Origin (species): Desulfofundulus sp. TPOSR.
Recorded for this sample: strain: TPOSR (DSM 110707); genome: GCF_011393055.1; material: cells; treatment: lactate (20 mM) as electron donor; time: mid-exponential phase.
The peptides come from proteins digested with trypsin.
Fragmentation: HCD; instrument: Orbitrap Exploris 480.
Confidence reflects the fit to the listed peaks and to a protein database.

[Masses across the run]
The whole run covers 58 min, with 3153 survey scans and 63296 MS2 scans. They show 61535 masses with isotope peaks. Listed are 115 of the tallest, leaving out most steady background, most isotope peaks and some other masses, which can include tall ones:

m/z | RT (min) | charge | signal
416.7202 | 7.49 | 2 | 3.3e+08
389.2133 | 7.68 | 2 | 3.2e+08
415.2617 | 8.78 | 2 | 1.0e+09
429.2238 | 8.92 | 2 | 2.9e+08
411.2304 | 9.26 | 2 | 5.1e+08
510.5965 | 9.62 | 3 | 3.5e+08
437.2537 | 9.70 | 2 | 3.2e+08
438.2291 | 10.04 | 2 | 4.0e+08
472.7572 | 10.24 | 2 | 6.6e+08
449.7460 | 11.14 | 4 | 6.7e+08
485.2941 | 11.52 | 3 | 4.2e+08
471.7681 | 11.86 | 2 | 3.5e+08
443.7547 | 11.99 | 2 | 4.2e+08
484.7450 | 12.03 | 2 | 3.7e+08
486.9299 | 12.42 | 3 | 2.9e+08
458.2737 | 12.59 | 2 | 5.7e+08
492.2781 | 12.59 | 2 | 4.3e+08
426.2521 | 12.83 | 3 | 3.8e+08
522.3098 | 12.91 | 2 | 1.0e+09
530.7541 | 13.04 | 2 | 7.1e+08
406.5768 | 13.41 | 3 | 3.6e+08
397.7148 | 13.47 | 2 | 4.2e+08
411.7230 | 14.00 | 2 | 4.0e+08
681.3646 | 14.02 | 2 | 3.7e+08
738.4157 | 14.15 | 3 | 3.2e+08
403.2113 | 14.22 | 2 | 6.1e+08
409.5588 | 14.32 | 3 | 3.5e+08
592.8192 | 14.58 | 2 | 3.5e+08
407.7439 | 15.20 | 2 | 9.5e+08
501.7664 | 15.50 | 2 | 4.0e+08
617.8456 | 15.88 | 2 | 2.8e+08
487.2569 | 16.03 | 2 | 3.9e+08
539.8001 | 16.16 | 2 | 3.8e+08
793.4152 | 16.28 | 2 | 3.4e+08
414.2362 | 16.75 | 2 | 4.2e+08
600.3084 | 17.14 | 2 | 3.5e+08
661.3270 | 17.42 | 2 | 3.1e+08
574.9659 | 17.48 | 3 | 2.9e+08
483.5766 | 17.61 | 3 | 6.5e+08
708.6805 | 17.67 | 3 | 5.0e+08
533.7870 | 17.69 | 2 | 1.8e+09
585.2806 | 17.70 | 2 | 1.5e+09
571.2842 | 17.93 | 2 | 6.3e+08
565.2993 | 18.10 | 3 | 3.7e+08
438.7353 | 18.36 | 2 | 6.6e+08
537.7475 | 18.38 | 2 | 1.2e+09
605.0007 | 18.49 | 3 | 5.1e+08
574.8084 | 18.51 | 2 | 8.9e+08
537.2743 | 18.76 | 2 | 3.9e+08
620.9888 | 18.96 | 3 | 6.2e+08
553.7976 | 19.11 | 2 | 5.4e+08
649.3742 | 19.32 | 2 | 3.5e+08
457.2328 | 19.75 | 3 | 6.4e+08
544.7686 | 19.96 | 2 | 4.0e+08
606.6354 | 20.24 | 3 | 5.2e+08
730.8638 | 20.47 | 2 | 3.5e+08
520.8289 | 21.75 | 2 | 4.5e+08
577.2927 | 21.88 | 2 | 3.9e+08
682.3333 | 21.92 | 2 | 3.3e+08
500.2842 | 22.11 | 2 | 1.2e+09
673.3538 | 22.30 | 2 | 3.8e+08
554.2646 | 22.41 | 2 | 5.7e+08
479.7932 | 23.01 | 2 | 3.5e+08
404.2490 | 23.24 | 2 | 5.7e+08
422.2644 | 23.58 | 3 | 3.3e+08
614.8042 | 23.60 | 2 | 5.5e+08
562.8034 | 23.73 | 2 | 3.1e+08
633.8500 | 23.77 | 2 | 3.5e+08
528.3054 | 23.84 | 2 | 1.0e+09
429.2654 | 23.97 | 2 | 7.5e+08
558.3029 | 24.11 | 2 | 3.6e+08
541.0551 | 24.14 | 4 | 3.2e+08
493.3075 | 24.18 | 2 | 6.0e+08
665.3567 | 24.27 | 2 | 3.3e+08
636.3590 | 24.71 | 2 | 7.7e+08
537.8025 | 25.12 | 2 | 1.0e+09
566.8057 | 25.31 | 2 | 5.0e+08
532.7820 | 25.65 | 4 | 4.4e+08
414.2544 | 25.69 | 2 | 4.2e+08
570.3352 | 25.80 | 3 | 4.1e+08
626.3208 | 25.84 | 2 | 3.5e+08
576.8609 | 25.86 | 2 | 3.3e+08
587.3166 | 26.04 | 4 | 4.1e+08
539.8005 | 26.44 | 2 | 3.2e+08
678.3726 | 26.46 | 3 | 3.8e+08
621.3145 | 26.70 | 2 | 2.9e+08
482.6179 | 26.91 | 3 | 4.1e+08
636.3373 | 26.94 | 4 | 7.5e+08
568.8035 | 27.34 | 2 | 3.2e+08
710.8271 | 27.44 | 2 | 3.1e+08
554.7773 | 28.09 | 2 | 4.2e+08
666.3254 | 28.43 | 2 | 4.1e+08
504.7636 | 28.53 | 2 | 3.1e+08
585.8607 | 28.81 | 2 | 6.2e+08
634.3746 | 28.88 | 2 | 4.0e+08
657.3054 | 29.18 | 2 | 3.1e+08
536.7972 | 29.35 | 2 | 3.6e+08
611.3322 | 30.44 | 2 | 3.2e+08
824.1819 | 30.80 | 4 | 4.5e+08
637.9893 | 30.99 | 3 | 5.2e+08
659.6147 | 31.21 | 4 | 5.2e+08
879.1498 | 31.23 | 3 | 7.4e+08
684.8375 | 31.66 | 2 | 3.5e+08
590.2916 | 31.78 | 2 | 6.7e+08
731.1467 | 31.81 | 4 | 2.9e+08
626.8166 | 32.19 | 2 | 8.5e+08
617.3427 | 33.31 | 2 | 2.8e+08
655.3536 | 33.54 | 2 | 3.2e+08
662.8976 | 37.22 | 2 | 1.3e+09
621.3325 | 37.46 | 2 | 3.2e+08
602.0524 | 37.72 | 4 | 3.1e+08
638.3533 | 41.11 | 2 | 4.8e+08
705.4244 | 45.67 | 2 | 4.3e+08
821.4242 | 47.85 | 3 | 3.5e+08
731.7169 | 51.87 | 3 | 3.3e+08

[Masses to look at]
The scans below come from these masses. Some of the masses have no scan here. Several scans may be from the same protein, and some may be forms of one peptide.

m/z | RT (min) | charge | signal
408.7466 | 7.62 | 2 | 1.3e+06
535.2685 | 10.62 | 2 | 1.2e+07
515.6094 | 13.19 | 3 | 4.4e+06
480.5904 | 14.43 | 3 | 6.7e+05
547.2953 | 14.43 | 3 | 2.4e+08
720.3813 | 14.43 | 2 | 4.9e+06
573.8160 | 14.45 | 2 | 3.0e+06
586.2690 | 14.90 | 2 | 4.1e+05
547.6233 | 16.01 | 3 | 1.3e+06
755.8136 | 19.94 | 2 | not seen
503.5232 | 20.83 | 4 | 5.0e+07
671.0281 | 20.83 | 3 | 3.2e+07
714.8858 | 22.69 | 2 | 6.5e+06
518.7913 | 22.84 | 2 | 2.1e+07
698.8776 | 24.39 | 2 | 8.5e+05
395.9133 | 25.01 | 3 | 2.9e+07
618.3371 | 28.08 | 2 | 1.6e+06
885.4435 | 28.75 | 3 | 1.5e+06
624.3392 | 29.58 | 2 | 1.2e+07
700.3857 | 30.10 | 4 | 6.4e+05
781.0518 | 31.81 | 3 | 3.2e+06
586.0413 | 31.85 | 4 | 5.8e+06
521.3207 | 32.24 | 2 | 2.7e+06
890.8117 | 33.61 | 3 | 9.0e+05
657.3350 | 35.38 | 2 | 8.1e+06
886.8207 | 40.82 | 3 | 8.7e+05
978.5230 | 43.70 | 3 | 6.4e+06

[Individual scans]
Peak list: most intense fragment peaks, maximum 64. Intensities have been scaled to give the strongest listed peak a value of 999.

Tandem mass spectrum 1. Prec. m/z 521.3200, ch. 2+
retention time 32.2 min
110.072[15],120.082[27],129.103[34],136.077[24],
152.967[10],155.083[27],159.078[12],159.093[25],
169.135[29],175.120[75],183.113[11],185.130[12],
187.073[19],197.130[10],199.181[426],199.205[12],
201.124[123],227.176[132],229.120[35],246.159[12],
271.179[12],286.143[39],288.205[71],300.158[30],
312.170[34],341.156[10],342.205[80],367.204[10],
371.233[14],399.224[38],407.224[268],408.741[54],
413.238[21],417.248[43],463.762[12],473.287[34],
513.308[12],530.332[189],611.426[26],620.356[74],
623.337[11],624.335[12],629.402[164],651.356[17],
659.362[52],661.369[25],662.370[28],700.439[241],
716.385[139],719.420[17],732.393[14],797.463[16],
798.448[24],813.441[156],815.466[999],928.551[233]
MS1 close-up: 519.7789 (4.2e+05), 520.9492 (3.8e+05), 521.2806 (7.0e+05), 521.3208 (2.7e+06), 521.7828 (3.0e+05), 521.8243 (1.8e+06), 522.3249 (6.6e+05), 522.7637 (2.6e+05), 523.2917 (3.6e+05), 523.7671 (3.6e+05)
Peaks accounted for: {"int(DA-CO)": 159.078, "y1": 175.120, "int(DA)": 187.073, "a2": 199.181, "int(LD-CO)": 201.124, "b2": 227.176, "int(LD)": 229.120, "y2-NH3": 271.179, "int(DAV)": 286.143, "y2": 288.205, "int(LDA)": 300.158, "b3": 342.205, "int(LDAV)": 399.224, "b4": 413.238, "y3": 417.248, "y4-NH3": 513.308, "y4": 530.332, "y5": 629.402, "y6": 700.439, "y7-H2O": 797.463, "y7": 815.466, "y8": 928.551}
Candidate: ILDAVIELR
Reliability: 99%

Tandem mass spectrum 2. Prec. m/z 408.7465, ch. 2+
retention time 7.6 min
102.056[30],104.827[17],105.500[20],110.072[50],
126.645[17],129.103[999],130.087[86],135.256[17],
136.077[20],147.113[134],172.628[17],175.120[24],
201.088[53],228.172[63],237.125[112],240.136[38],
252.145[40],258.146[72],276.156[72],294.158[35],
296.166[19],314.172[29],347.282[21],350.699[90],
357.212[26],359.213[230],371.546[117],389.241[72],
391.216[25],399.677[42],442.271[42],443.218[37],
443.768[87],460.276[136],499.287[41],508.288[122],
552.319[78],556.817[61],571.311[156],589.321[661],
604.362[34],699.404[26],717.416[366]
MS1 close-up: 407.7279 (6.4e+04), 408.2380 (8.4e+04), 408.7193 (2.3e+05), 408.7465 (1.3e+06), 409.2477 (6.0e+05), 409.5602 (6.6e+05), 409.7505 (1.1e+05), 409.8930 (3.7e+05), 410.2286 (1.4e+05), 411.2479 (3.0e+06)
Peaks accounted for: {"E immonium": 102.056, "y1-H2O": 129.103, "y1-NH3": 130.087, "y1": 147.113, "int(EA)": 201.088, "b2": 228.172, "y2-H2O": 258.146, "y2": 276.156, "int(EAL)": 314.172, "y6-NH3²⁺": 350.699, "b3": 357.212, "y6²⁺": 359.213, "y3": 389.241, "y4-H2O": 442.271, "int(EALE)": 443.218, "y4": 460.276, "y5-H2O": 571.311, "y5": 589.321, "y6-H2O": 699.404, "y6": 717.416}
Candidate: VKEALEK
Reliability: 99%

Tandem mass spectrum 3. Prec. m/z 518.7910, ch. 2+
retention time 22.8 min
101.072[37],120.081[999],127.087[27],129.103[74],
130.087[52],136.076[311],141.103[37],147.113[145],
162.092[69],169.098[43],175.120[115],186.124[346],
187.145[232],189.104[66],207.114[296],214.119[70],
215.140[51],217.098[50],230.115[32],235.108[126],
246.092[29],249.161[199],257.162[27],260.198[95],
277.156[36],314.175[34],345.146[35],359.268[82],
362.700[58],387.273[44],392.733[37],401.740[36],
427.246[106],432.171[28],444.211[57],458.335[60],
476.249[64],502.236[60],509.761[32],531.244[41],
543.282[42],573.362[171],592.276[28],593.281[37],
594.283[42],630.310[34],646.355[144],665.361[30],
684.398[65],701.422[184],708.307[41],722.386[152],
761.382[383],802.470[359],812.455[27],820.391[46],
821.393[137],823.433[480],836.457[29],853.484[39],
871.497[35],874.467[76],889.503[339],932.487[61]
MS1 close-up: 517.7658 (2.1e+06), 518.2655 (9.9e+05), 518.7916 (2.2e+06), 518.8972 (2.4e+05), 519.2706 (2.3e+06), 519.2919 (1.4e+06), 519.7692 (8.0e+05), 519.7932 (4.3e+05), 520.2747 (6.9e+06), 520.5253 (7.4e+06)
Peaks accounted for: {"Q immonium": 101.072, "F immonium": 120.081, "y1-H2O": 129.103, "y1-NH3": 130.087, "y1": 147.113, "a2": 207.114, "b2-H2O": 217.098, "int(TQ)": 230.115, "b2": 235.108, "y2": 260.198, "int(DVV)": 314.175, "y3": 359.268, "y7-H2O²⁺": 392.733, "y7²⁺": 401.740, "int(STQD)": 432.171, "int(TQDV)": 444.211, "y4": 458.335, "y5": 573.362, "y6-NH3": 684.398, "y6": 701.422, "y7": 802.470, "y8-H2O": 871.497, "y8": 889.503}
Candidate: FSTQDVVIK
Reliability: 99%

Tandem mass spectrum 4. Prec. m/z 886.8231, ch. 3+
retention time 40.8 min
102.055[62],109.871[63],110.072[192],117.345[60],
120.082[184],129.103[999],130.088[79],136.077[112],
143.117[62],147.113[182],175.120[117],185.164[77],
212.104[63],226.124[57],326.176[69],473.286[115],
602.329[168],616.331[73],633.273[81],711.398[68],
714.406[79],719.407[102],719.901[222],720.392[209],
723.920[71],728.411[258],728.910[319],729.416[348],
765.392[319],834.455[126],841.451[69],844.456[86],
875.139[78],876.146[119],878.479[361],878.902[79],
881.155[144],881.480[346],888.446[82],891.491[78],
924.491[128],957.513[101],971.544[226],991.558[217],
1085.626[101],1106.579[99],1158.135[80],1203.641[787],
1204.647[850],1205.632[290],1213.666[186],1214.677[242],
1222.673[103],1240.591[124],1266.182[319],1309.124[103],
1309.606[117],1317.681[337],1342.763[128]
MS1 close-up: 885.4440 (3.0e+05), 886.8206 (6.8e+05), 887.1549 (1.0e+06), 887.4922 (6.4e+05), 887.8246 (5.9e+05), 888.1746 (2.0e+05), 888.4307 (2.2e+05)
Peaks accounted for: nothing assigned
Candidate: no peptide assigned

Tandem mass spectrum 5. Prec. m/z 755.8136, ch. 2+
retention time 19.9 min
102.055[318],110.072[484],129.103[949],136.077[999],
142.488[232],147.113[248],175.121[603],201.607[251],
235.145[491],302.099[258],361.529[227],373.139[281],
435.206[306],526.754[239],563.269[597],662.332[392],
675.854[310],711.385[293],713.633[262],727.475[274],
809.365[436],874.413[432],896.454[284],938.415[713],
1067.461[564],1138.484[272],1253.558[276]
Peaks accounted for: {"E immonium": 102.055, "y1": 175.121, "int(GED)": 302.099, "b4": 373.139, "y3": 435.206, "y4": 563.269, "y5": 662.332, "y6": 809.365, "y7-CH4SO": 874.413, "y7": 938.415, "y8": 1067.461, "y9": 1138.484}
Candidate: AGEDAEEM(+15.99)VQEMR
Reliability: 99%

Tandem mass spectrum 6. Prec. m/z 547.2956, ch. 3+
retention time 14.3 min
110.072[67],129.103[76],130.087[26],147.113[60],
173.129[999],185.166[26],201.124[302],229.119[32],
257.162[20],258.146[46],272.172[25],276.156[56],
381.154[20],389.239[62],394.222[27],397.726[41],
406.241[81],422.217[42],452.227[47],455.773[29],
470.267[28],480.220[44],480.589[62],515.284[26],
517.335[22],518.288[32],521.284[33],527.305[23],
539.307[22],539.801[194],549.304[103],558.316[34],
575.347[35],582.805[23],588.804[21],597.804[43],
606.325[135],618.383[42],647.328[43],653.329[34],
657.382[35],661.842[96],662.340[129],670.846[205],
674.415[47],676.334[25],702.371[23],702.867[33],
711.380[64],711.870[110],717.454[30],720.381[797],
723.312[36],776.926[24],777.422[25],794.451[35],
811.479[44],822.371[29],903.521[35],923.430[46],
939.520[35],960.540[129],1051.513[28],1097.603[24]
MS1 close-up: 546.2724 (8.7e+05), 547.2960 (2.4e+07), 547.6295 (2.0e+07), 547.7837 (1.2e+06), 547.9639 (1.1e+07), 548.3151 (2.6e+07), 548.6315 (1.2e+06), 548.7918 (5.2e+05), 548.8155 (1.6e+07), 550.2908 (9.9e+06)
Peaks accounted for: {"H immonium": 110.072, "y1-H2O": 129.103, "y1-NH3": 130.087, "y1": 147.113, "a2": 173.129, "b2": 201.124, "int(VE)": 229.119, "y2-H2O": 258.146, "y2": 276.156, "int(ENH)": 381.154, "y3": 389.239, "int(VENH)": 480.220, "y13³⁺": 480.589, "y4": 517.335, "y14³⁺": 518.288, "y10²⁺": 549.304, "y11²⁺": 606.325, "y5": 618.383, "y12-H2O²⁺": 661.842, "y12-NH3²⁺": 662.340, "y12²⁺": 670.846, "y13-H2O²⁺": 711.380, "y13-NH3²⁺": 711.870, "y6": 717.454, "y13²⁺": 720.381, "y14²⁺": 776.926, "y14²⁺ iso1": 777.422, "y8": 903.521, "b9": 923.430, "y9": 960.540, "y10": 1097.603}
Candidate: SLVENHGGEVTKLEK
Reliability: 99%

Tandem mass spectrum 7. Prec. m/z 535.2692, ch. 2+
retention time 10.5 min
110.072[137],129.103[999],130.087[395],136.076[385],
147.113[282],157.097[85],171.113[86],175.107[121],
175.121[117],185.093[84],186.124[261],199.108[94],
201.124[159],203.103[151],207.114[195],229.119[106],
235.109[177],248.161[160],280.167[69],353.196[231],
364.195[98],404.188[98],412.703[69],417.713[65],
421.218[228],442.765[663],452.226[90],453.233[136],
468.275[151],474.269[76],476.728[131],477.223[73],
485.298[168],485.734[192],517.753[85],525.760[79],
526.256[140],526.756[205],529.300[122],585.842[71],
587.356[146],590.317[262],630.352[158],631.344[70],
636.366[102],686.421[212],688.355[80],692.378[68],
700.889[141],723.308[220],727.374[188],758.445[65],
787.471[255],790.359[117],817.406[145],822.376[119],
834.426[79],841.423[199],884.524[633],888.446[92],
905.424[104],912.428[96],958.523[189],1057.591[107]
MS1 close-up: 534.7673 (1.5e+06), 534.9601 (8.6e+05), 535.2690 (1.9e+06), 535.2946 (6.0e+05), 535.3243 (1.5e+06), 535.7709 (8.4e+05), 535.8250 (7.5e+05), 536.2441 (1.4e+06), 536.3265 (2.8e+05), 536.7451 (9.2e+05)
Peaks accounted for: {"H immonium": 110.072, "y1-H2O": 129.103, "y1-NH3": 130.087, "y1": 147.113, "a2": 201.124, "b2": 229.119, "y2": 248.161, "y7²⁺": 364.195, "y8-NH3²⁺": 412.703, "y8²⁺": 421.218, "y9-H2O²⁺": 476.728, "y9-NH3²⁺": 477.223, "y9²⁺": 485.734, "precursor-NH3²⁺": 526.756, "y6": 590.317, "b7": 723.308, "y7": 727.374, "b8": 822.376, "y8": 841.423}
Candidate: VENHGGEVTK
Reliability: 99%

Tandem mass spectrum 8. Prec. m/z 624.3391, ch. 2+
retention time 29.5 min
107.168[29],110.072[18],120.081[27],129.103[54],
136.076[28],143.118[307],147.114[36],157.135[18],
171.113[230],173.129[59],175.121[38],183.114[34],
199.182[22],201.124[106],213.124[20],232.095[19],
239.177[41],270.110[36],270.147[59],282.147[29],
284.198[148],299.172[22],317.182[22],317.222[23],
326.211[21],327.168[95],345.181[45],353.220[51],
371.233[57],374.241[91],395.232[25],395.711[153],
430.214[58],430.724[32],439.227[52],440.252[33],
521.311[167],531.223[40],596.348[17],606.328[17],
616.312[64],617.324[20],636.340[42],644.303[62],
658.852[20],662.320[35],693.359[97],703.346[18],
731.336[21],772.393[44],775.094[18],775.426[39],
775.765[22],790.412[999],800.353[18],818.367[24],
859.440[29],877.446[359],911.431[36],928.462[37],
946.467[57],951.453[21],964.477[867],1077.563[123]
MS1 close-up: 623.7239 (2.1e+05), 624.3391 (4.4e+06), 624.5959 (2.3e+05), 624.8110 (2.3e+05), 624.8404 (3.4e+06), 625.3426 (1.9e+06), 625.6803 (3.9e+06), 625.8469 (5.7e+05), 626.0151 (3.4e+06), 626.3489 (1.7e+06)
Peaks accounted for: {"F immonium": 120.081, "y1-H2O": 129.103, "a2": 143.118, "y1": 147.114, "b2": 171.113, "int(IS-CO)": 173.129, "int(IS-H2O)": 183.114, "int(IS)": 201.124, "int(PGD)": 270.110, "b3": 284.198, "y3": 317.222, "b4-H2O": 353.220, "b4": 371.233, "y4": 374.241, "y8²⁺": 395.711, "y9²⁺": 439.227, "b5-H2O": 440.252, "y5": 521.311, "int(PGDFGG)": 531.223, "y6": 636.340, "y7": 693.359, "y8": 790.412, "y9-H2O": 859.440, "y9": 877.446, "y10-H2O": 946.467, "y10": 964.477, "y11": 1077.563}
Candidate: GLISSPGDFGGLK
Reliability: 99%

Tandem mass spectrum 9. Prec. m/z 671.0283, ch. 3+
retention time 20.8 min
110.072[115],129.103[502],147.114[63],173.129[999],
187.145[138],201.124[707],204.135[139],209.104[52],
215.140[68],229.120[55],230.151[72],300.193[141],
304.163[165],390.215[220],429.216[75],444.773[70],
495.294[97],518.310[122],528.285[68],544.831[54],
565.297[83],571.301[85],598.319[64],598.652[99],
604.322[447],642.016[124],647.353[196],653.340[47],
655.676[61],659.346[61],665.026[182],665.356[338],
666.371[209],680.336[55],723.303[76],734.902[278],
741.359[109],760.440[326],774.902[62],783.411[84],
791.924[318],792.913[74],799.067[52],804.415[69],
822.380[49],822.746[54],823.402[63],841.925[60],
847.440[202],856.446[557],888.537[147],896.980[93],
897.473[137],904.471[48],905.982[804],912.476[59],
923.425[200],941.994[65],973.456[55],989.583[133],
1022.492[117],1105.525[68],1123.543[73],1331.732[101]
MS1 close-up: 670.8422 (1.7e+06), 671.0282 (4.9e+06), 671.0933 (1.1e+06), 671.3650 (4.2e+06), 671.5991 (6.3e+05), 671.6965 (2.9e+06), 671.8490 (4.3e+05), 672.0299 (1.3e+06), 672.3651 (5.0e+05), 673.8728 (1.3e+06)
Relative to scan 6, the neutral mass is about 371.20 Da heavier. The peaks in common include that scan's b2, b9 and y1. Shifted by that mass: scan 6's y2 to 647.353 (y5 here), y3 to 760.440 (y6 here), y4 to 888.537 (y7 here), y5 to 989.583 (y8 here), y9 to 1331.732 (y12 here).
Peaks accounted for: {"H immonium": 110.072, "y1-H2O": 129.103, "y1": 147.114, "a2": 173.129, "b2": 201.124, "y2": 204.135, "int(VE)": 229.120, "int(TK)": 230.151, "b3": 300.193, "y3": 390.215, "y7²⁺": 444.773, "y8²⁺": 495.294, "y4": 518.310, "y9²⁺": 544.831, "y15³⁺": 571.301, "y16³⁺": 604.322, "y17³⁺": 642.016, "y5": 647.353, "precursor-H2O³⁺": 665.026, "precursor-NH3³⁺": 665.356, "y12²⁺": 666.371, "b6": 680.336, "y13²⁺": 734.902, "y6": 760.440, "y14-NH3²⁺": 783.411, "y14²⁺": 791.924, "y15-H2O²⁺": 847.440, "y15²⁺": 856.446, "y7": 888.537, "y16-H2O²⁺": 896.980, "y16-NH3²⁺": 897.473, "b16²⁺": 904.471, "y16²⁺": 905.982, "b9": 923.425, "y8": 989.583, "b10": 1022.492, "b11-H2O": 1105.525, "b11": 1123.543, "y12": 1331.732}
Candidate: SLVENHGGEVTKLEKWGK
Reliability: 99%

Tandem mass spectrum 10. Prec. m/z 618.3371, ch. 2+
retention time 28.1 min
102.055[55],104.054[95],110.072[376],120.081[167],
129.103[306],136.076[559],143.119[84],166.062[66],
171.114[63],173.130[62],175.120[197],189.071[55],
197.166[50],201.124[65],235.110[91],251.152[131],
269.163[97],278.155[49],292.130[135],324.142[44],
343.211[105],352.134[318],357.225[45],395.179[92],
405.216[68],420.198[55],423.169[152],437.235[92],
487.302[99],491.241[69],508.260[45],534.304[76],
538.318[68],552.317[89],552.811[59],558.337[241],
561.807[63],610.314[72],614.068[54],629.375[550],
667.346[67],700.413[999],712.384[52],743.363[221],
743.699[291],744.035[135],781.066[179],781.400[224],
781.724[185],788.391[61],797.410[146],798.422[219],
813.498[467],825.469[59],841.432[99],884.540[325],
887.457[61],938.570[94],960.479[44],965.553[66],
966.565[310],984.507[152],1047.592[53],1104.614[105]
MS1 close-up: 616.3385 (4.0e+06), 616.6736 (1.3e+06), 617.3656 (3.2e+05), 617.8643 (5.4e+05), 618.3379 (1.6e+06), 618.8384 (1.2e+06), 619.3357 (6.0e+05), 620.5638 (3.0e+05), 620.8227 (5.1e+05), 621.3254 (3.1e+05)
Peaks accounted for: {"M immonium": 104.054, "Y immonium": 136.076, "y1": 175.120, "b2": 189.071, "int(YA)": 235.110, "int(GYA)": 292.130, "a3": 324.142, "b3": 352.134, "a4": 395.179, "int(GYAL)": 405.216, "b4": 423.169, "y4": 487.302, "y11²⁺": 552.811, "y5": 558.337, "y6": 629.375, "y7": 700.413, "y8": 813.498, "y9": 884.540, "y10": 1047.592, "y11": 1104.614}
Candidate: MGYALAAAAIQR
Reliability: 99%

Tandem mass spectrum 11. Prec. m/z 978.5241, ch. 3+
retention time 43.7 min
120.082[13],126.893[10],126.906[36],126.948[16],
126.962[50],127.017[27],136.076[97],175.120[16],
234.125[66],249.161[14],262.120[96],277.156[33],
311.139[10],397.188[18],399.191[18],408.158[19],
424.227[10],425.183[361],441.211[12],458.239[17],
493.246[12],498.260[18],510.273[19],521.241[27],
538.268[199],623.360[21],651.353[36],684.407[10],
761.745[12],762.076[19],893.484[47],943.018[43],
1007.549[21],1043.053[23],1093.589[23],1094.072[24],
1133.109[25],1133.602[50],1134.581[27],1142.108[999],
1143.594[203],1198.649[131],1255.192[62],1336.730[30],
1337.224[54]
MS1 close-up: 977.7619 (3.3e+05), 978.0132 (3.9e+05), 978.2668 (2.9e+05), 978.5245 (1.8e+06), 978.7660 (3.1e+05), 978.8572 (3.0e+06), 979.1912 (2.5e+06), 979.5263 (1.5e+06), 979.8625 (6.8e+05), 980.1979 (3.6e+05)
Peaks accounted for: {"F immonium": 120.082, "Y immonium": 136.076, "y1": 175.120, "a2": 234.125, "b2": 262.120, "y5-H2O²⁺": 277.156, "int(FY)": 311.139, "a3": 397.188, "int(PTAE)": 399.191, "b3-NH3": 408.158, "int(FYL)": 424.227, "b3": 425.183, "y4-NH3": 441.211, "y4": 458.239, "int(PTAEV)": 498.260, "a4": 510.273, "b4-NH3": 521.241, "b4": 538.268, "a5": 623.360, "b5": 651.353, "y6": 684.407, "y15²⁺": 893.484, "y16²⁺": 943.018, "y18²⁺": 1043.053, "y19²⁺": 1093.589, "y20-H2O²⁺": 1133.109, "y20-NH3²⁺": 1133.602, "y20²⁺": 1142.108, "y21²⁺": 1198.649, "y22²⁺": 1255.192, "y23²⁺": 1336.730, "y23²⁺ iso1": 1337.224}
Candidate: NFYLIPTAEVPVTNLYREEILPGER
Reliability: 99%

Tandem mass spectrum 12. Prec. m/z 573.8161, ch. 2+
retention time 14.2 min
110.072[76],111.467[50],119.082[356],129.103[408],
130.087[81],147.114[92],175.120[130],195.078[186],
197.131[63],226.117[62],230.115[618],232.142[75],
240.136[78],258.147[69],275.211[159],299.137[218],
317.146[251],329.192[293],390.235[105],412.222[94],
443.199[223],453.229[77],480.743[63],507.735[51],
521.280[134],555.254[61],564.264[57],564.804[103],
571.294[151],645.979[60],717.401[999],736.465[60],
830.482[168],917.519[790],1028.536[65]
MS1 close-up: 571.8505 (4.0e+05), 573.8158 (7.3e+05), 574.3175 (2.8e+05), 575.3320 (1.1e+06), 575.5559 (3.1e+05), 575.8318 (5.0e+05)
Peaks accounted for: {"y1-H2O": 129.103, "y1-NH3": 130.087, "y1": 147.114, "int(PV)": 197.131, "b2": 230.115, "y2": 275.211, "b3-H2O": 299.137, "b3": 317.146, "y3": 390.235, "b4-H2O": 412.222, "int(PVMD)": 443.199, "y4": 521.280, "precursor-H2O²⁺": 564.804, "int(PVMDK)": 571.294, "y6": 717.401, "y7": 830.482, "y8": 917.519, "y9-NH3": 1028.536}
Candidate: TQSLPVMDKK
Reliability: 99%

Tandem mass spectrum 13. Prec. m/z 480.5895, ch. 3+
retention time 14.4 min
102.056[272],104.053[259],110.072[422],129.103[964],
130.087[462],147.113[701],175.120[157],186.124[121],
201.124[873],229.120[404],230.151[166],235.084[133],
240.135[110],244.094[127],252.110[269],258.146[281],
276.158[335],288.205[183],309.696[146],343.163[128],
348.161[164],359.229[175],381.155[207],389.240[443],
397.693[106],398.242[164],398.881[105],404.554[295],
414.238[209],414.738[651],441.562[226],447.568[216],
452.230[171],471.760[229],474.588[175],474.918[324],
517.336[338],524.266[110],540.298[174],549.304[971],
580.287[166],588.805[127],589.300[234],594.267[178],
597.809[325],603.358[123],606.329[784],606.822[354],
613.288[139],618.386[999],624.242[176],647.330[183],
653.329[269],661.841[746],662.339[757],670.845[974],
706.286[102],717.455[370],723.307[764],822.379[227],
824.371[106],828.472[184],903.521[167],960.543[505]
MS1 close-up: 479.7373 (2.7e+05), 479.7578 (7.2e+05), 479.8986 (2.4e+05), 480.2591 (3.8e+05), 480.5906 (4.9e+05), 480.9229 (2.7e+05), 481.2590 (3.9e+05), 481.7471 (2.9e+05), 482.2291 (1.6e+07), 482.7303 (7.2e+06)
Against scan 6, this peptide measures about 200.12 Da lighter. The two peak together, so the shorter may have broken off the longer in the ion source. The peaks in common include scan 6's y4, y5, y6, y8, y9, y10²⁺, y11²⁺ and y12²⁺. Shifted by that mass: that scan's b9 to 723.307 (b7 here).
Peaks accounted for: {"E immonium": 102.056, "H immonium": 110.072, "y1-H2O": 129.103, "y1-NH3": 130.087, "y1": 147.113, "a2": 201.124, "b2": 229.120, "int(TK)": 230.151, "int(EN)": 244.094, "int(NH)": 252.110, "y2-H2O": 258.146, "y2": 276.158, "y5²⁺": 309.696, "b3": 343.163, "y6²⁺": 359.229, "int(ENH)": 381.155, "y3": 389.240, "y11³⁺": 404.554, "y12³⁺": 447.568, "precursor-H2O³⁺": 474.588, "precursor-NH3³⁺": 474.918, "y4": 517.336, "y10-H2O²⁺": 540.298, "y10²⁺": 549.304, "b6": 594.267, "y11-NH3²⁺": 597.809, "y11²⁺": 606.329, "y5": 618.386, "b12²⁺": 647.330, "y12-H2O²⁺": 661.841, "y12-NH3²⁺": 662.339, "y12²⁺": 670.845, "b7-NH3": 706.286, "y6": 717.455, "b7": 723.307, "b8": 822.379, "y8": 903.521, "y9": 960.543}
Candidate: VENHGGEVTKLEK
Reliability: 99%

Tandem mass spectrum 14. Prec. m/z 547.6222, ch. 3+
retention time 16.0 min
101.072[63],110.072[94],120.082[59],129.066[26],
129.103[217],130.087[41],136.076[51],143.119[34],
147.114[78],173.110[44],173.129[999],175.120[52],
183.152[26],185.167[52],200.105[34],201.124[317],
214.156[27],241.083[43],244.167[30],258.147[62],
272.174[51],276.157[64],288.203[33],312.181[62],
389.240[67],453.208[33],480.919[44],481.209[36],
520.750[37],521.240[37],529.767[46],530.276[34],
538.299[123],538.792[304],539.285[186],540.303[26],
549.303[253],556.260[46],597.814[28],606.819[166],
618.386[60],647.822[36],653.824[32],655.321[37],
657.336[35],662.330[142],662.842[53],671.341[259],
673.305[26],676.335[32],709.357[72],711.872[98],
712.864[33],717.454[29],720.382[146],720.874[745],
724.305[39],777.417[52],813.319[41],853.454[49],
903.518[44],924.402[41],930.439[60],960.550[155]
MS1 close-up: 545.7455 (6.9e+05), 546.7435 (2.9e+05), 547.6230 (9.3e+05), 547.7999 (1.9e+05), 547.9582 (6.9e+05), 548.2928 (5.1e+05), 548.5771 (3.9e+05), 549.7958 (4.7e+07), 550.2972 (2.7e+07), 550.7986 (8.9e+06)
Against scan 6, this peptide measures about 0.98 Da heavier. The peaks in common include scan 6's y1, y2, y3, y5, y6, y8, y9 and y10²⁺. Moved by the same mass, divided by the ion's charge: that scan's b9 to 924.402, y11²⁺ to 606.819, y12²⁺ to 671.341, y13²⁺ to 720.874, y13³⁺ to 480.919.
Peaks accounted for: {"H immonium": 110.072, "y1-H2O": 129.103, "y1-NH3": 130.087, "y1": 147.114, "a2": 173.129, "b2": 201.124, "y2-H2O": 258.147, "y2": 276.157, "y3": 389.240, "y13³⁺": 480.919, "int(VEN(+0.98)H)": 481.209, "y10-H2O²⁺": 540.303, "y10²⁺": 549.303, "y11-H2O²⁺": 597.814, "y11²⁺": 606.819, "y5": 618.386, "y12-H2O²⁺": 662.330, "y12²⁺": 671.341, "y13-H2O²⁺": 711.872, "y6": 717.454, "y13²⁺": 720.874, "y14²⁺": 777.417, "y8": 903.518, "b9": 924.402, "y9": 960.550}
Candidate: SLVEN(+0.98)HGGEVTKLEK
Reliability: 99%

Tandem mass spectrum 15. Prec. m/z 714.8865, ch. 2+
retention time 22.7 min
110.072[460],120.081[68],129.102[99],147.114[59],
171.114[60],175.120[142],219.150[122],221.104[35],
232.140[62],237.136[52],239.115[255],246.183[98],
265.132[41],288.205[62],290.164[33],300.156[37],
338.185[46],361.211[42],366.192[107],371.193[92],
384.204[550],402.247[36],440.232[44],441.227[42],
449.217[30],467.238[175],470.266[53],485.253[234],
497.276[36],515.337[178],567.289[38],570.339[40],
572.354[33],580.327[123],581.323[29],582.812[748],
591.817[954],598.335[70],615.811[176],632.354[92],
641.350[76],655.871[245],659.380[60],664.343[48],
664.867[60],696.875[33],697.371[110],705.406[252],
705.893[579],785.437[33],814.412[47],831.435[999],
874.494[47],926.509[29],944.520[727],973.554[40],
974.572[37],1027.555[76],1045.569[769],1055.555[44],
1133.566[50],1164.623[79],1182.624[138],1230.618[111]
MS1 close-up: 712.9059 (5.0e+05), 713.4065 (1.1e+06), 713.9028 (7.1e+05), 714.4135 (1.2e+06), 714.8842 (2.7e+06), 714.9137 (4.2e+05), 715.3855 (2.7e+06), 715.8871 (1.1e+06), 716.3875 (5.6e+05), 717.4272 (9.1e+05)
Peaks accounted for: {"H immonium": 110.072, "F immonium": 120.081, "int(GL)": 171.114, "y1": 175.120, "a2": 219.150, "int(HT-H2O)": 221.104, "y2": 232.140, "int(VH)": 237.136, "int(HT)": 239.115, "int(VHT)": 338.185, "b3-H2O": 366.192, "b3": 384.204, "y4": 402.247, "b4-H2O": 467.238, "b4": 485.253, "y5": 515.337, "a5": 570.339, "y6": 572.354, "b5-H2O": 580.327, "y12-H2O²⁺": 582.812, "y12²⁺": 591.817, "b5": 598.335, "y13²⁺": 641.350, "y7": 659.380, "y9-NH3": 814.412, "y9": 831.435, "y10-H2O": 926.509, "y10": 944.520, "y11-H2O": 1027.555, "y11": 1045.569, "y12-H2O": 1164.623, "y12": 1182.624}
Candidate: FVHTLN(+0.98)GSGLAVGR
Reliability: 90%

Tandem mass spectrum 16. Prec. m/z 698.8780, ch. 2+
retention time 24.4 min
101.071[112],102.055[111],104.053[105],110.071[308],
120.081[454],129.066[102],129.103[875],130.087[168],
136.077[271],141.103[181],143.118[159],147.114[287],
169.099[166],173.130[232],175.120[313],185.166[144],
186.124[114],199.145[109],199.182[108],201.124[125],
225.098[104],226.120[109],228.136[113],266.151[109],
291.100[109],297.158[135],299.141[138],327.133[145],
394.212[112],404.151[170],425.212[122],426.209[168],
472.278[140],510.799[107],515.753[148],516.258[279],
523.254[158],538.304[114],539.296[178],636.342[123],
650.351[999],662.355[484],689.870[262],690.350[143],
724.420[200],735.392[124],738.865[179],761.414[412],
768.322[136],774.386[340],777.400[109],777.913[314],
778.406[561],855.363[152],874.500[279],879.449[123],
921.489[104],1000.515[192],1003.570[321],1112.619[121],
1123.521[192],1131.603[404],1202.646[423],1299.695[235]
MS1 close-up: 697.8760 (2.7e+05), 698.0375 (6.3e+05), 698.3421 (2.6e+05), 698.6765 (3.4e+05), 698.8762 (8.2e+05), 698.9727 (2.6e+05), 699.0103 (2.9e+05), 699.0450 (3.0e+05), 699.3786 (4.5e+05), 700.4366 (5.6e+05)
Peaks accounted for: {"E immonium": 102.055, "y1": 175.120, "int(PAG)": 226.120, "b3": 266.151, "int(PAGA)": 297.158, "b5": 394.212, "b6": 523.254, "b7": 636.342, "y13²⁺": 650.351, "y6": 662.355, "precursor-H2O²⁺": 689.870, "b8": 735.392, "y7": 761.414, "y8": 874.500, "y11": 1131.603, "y12": 1202.646, "y13": 1299.695}
Candidate: PPAGAELVSVETAR
Reliability: 99%

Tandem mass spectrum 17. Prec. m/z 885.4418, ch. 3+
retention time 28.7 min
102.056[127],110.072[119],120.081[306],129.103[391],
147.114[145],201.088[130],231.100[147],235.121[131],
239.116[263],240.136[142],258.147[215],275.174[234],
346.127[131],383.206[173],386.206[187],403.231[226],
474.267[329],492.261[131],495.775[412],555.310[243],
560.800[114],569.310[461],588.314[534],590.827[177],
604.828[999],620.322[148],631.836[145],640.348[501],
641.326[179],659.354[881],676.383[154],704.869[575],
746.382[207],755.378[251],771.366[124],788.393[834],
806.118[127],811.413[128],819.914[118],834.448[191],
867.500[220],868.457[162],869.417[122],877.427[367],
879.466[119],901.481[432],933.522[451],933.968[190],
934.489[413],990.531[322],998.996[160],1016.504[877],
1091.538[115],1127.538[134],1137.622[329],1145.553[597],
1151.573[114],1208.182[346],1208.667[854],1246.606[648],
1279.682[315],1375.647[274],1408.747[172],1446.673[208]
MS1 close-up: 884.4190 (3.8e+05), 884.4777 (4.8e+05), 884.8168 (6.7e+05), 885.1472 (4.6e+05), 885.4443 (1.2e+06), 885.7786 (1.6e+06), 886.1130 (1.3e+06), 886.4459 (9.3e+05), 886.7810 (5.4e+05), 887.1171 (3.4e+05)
Peaks accounted for: {"E immonium": 102.056, "H immonium": 110.072, "F immonium": 120.081, "y1-H2O": 129.103, "y1": 147.114, "int(AE)": 201.088, "int(ET)": 231.100, "int(PH)": 235.121, "b2-H2O": 240.136, "b2": 258.147, "y2": 275.174, "int(TED)": 346.127, "y3-NH3": 386.206, "y3": 403.231, "y4": 474.267, "b4": 492.261, "b9²⁺": 495.775, "b10-NH3²⁺": 560.800, "b10²⁺": 569.310, "y5": 588.314, "b11²⁺": 604.828, "b5": 620.322, "b12-NH3²⁺": 631.836, "b12²⁺": 640.348, "y6": 659.354, "int(PHQTLV)": 676.383, "b13²⁺": 704.869, "b14-H2O²⁺": 746.382, "b14²⁺": 755.378, "y7-NH3": 771.366, "y7": 788.393, "b15-NH3²⁺": 811.413, "b15²⁺": 819.914, "b7": 834.448, "b16²⁺": 877.427, "y8": 901.481, "b8": 933.522, "b17²⁺": 933.968, "b9": 990.531, "y9": 1016.504, "y10-H2O": 1127.538, "b10": 1137.622, "y10": 1145.553, "b11": 1208.667, "y11": 1246.606, "b12": 1279.682, "y12": 1375.647, "b13": 1408.747, "y13": 1446.673}
Candidate: KEPHQTLVGFAAETEDLEANAQQK
Reliability: 99%

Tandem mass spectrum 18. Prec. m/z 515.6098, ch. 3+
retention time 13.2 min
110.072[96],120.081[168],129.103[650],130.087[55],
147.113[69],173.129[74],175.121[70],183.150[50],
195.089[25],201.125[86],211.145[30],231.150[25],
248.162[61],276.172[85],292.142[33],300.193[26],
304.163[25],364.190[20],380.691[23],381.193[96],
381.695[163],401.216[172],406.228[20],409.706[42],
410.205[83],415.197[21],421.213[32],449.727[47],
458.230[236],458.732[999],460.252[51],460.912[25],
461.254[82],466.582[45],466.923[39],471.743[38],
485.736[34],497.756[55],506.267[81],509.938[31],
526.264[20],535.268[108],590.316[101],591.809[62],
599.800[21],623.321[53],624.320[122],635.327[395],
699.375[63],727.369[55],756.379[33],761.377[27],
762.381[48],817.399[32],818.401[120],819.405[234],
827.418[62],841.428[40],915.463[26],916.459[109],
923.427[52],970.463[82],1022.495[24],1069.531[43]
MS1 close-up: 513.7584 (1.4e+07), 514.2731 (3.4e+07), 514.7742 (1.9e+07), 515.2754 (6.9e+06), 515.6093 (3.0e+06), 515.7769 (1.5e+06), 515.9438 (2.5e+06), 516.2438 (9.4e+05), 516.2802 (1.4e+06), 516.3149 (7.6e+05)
Against scan 7, the neutral mass is about 475.28 Da heavier. The peaks in common include that scan's y1, y2, y6, y7, y7²⁺, y8, y8²⁺ and y9²⁺.
Peaks accounted for: {"H immonium": 110.072, "F immonium": 120.081, "y1-H2O": 129.103, "y1-NH3": 130.087, "y1": 147.113, "y2": 248.162, "b2": 276.172, "int(SLV)": 300.193, "y7²⁺": 364.190, "b7-NH3²⁺": 401.216, "y8²⁺": 421.213, "y13³⁺": 466.582, "y9²⁺": 485.736, "b9-H2O²⁺": 497.756, "precursor-NH3³⁺": 509.938, "b10-H2O²⁺": 526.264, "b10²⁺": 535.268, "y6": 590.316, "y11²⁺": 591.809, "b11²⁺": 599.800, "y12²⁺": 635.327, "y13²⁺": 699.375, "y7": 727.369, "y8": 841.428, "y9": 970.463, "b10": 1069.531}
Candidate: FKSLVENHGGEVTK
Reliability: 99%

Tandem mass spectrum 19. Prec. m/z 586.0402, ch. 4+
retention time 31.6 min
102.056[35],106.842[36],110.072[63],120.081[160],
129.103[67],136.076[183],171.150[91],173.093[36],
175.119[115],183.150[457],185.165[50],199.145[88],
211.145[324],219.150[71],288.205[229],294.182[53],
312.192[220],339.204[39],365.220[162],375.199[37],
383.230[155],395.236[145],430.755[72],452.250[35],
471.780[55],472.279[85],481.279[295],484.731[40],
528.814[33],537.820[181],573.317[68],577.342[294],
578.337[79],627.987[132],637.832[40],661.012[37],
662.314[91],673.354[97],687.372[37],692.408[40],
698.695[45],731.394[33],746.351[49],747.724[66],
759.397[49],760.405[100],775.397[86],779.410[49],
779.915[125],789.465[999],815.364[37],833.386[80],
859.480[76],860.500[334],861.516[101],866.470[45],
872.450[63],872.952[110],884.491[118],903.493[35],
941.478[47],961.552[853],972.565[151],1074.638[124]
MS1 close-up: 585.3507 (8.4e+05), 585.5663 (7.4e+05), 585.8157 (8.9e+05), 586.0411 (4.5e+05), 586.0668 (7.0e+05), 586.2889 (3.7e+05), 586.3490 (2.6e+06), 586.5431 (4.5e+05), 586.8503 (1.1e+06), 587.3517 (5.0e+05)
Peaks accounted for: {"E immonium": 102.056, "F immonium": 120.081, "Y immonium": 136.076, "y1": 175.119, "y3": 375.199, "y8²⁺": 452.250, "y10²⁺": 573.317, "y11²⁺": 637.832, "y6": 662.314, "y12²⁺": 673.354, "b6": 746.351, "y7": 775.397, "b7-H2O": 815.364, "b7": 833.386, "y8": 903.493}
Candidate: FTRPEDSYAELEKLTADAER
Reliability: 90%

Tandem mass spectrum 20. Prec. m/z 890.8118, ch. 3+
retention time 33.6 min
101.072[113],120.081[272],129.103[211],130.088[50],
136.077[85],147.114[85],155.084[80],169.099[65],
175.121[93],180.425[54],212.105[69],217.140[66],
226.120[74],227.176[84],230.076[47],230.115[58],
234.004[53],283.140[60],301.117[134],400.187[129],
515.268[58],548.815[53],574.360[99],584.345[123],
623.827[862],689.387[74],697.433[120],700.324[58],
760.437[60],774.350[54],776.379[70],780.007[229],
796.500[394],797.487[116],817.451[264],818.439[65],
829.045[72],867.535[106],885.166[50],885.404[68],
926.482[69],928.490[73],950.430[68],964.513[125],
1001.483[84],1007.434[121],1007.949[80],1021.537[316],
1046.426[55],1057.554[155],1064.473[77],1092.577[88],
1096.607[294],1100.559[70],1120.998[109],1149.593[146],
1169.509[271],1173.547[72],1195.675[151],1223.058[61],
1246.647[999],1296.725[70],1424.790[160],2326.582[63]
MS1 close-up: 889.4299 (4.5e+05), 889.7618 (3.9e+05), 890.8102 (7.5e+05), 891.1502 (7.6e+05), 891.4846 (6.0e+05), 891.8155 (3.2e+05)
Peaks accounted for: {"Q immonium": 101.072, "F immonium": 120.081, "y1-H2O": 129.103, "y1-NH3": 130.088, "y1": 147.114, "int(PG)": 155.084, "int(TQ-H2O)": 212.105, "b2-NH3": 226.120, "int(LL)": 227.176, "int(TQ)": 230.115, "int(QPG)": 283.140, "int(AND)": 301.117, "int(VAND)": 400.187, "y5": 574.360, "b5": 584.345, "y13²⁺": 623.827, "y6": 689.387, "b6": 697.433, "b7": 796.500, "y8": 817.451, "b8": 867.535, "y9": 964.513, "y10": 1021.537, "y11": 1092.577, "b10": 1096.607, "y12": 1149.593, "b11": 1195.675, "y13": 1246.647, "b12": 1296.725, "b13": 1424.790}
Candidate: KNLDLLVANDVTQPGAGFGADTNIVK
Reliability: 99%

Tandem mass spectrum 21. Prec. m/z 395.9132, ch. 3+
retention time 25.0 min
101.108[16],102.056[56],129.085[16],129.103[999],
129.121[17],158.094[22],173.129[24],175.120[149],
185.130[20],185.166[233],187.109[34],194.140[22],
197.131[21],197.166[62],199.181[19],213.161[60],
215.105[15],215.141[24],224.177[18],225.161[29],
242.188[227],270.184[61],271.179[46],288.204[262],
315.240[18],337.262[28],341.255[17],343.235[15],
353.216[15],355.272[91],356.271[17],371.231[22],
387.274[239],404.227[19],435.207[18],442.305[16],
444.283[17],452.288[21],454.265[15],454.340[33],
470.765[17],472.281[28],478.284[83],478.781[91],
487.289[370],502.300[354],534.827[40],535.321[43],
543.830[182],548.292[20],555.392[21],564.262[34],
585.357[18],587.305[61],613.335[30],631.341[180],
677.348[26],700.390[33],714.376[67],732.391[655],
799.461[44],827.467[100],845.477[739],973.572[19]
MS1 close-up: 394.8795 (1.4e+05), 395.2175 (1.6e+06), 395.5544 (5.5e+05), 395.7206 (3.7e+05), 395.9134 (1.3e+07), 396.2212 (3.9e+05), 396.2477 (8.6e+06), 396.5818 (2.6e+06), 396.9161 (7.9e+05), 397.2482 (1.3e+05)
Peaks accounted for: {"K immonium": 101.108, "E immonium": 102.056, "y1-NH3": 158.094, "y1": 175.120, "a2": 185.166, "int(DV-CO)": 187.109, "y3²⁺": 194.140, "int(IT-H2O)": 197.131, "b2": 213.161, "int(DV)": 215.105, "int(IT)": 215.141, "int(LK)": 242.188, "y2-NH3": 271.179, "y2": 288.204, "b3": 341.255, "int(KIT)": 343.235, "int(LKI)": 355.272, "y3": 387.274, "b4": 454.340, "int(KITE)": 472.281, "y8-H2O²⁺": 478.284, "y8-NH3²⁺": 478.781, "y8²⁺": 487.289, "y4": 502.300, "y9-H2O²⁺": 534.827, "y9-NH3²⁺": 535.321, "y9²⁺": 543.830, "b5": 555.392, "y5-H2O": 613.335, "y5": 631.341, "y6-H2O": 714.376, "y6": 732.391, "b7": 799.461, "y7-H2O": 827.467, "y7": 845.477, "y8": 973.572}
Candidate: VLKITEDVLR
Reliability: 99%

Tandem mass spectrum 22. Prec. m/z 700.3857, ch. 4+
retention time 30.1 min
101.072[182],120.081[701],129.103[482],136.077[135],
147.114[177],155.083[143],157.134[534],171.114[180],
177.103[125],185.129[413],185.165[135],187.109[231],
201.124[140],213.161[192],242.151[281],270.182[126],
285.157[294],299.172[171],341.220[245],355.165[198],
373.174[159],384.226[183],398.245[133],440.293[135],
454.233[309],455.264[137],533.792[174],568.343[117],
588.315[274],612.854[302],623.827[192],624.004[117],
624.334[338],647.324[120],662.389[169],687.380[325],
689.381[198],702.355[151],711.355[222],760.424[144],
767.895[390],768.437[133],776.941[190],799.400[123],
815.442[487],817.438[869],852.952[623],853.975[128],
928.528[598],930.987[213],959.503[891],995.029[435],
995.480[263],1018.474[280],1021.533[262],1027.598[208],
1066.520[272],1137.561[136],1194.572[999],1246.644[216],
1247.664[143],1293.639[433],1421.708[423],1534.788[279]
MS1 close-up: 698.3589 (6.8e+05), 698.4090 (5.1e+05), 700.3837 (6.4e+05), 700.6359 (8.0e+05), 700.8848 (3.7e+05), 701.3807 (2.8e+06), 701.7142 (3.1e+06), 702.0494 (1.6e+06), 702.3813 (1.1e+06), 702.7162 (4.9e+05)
Relative to scan 20, this peptide measures about 128.10 Da heavier. Recurring here: scan 20's y1, y6, y8, y10, y13 and y13²⁺.
Peaks accounted for: {"Q immonium": 101.072, "F immonium": 120.081, "b2²⁺": 129.103, "y1": 147.114, "int(VAN)": 285.157, "b11²⁺": 612.854, "y13²⁺": 623.827, "b12²⁺": 662.389, "y6": 689.381, "y7": 760.424, "b14²⁺": 776.941, "y8": 817.438, "b16²⁺": 853.975, "y10": 1021.533, "y13": 1246.644}
Candidate: KKNLDLLVANDVTQPGAGFGADTNIVK
Reliability: 90%
Probably co-isolated: LAGGVAVIQVGAATETEMKEK (3+, m/z 701.38): b2 185.129, b3 242.151, b4 299.172, y8 995.480, y9 1066.520, y11 1194.572, y12 1293.639, y13 1421.708, y14 1534.788

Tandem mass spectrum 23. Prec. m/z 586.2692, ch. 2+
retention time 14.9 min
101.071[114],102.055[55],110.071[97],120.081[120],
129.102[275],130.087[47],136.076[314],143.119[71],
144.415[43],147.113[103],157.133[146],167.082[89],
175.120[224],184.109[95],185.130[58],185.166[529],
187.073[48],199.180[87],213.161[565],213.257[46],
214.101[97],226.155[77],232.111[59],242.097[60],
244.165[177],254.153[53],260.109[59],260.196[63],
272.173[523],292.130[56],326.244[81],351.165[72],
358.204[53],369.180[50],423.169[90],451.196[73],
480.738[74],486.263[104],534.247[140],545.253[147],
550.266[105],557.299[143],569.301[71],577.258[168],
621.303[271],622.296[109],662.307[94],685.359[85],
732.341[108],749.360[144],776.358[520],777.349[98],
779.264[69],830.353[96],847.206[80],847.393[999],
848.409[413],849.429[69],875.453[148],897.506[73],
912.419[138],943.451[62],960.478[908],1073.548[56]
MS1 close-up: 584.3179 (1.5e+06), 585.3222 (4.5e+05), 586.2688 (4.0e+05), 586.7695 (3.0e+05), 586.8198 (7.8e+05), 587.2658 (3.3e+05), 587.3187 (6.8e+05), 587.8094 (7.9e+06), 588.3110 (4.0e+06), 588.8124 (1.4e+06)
Peaks accounted for: {"a1": 101.071, "E immonium": 102.055, "Y immonium": 136.076, "y1": 175.120, "a2": 232.111, "b2-H2O": 242.097, "b2": 260.109, "b3": 423.169, "y3": 451.196, "y4-CH4SO": 486.263, "y4": 550.266, "precursor-H2O²⁺": 577.258, "y5": 621.303, "y6-CH4SO": 685.359, "y6-NH3": 732.341, "y6": 749.360, "y7": 912.419}
Candidate: QMYQAVM(+15.99)ER
Reliability: 99%

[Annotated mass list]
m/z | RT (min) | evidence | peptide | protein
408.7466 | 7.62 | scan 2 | VKEALEK | serS
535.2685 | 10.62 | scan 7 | VENHGGEVTK | rpsF
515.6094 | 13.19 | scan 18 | FKSLVENHGGEVTK | rpsF
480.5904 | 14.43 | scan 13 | VENHGGEVTKLEK | rpsF
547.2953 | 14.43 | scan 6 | SLVENHGGEVTKLEK | rpsF
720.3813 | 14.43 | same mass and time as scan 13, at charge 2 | VENHGGEVTKLEK | rpsF
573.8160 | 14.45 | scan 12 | TQSLPVMDKK | coaBC
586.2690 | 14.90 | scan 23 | QMYQAVM(+15.99)ER | coaBC
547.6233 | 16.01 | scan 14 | SLVEN(+0.98)HGGEVTKLEK | rpsF
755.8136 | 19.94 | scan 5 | AGEDAEEM(+15.99)VQEMR | serS
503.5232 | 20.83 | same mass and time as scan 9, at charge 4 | SLVENHGGEVTKLEKWGK | rpsF
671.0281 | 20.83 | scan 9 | SLVENHGGEVTKLEKWGK | rpsF
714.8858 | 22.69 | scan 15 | FVHTLN(+0.98)GSGLAVGR | serS
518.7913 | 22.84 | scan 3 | FSTQDVVIK | coaBC
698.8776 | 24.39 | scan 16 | PPAGAELVSVETAR | coaBC
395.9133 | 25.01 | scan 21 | VLKITEDVLR | rpsF
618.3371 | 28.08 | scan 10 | MGYALAAAAIQR | coaBC
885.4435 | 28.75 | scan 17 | KEPHQTLVGFAAETEDLEANAQQK | coaBC
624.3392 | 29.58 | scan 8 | GLISSPGDFGGLK | coaBC
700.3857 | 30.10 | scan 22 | KKNLDLLVANDVTQPGAGFGADTNIVK | coaBC
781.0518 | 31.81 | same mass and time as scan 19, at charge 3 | FTRPEDSYAELEKLTADAER | serS
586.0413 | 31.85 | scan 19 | FTRPEDSYAELEKLTADAER | serS
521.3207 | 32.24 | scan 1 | ILDAVIELR | coaBC
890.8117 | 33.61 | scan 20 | KNLDLLVANDVTQPGAGFGADTNIVK | coaBC
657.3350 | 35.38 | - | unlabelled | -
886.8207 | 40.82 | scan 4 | unlabelled | -
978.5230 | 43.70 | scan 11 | NFYLIPTAEVPVTNLYREEILPGER | serS

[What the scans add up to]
- Scans 1, 3, 8, 10, 12, 16, 17, 20, 22 and 23: 10 peptides of Coenzyme A biosynthesis bifunctional protein CoaBC (coaBC, A0A1M6BQP6, Desulfofundulus thermosubterraneus). These scans cover residues 177-189, 215-226, 241-272, 314-337, 340-366, 374-383 and 389-397 of its 402 residues.
- Scans 2, 5, 11, 15 and 19: 5 peptides of Serine--tRNA ligase (serS, A0A1M6LFE2, Desulfofundulus thermosubterraneus). These scans cover residues 14-20, 64-76, 224-248, 288-307 and 376-389 of its 424 residues.
- Scans 6, 7, 9, 13, 14, 18 and 21: 6 peptides of Small ribosomal subunit protein bS6 (rpsF, A0A1M6D3X8, Desulfofundulus thermosubterraneus). These scans cover residues 26-45 and 78-87 of its 95 residues.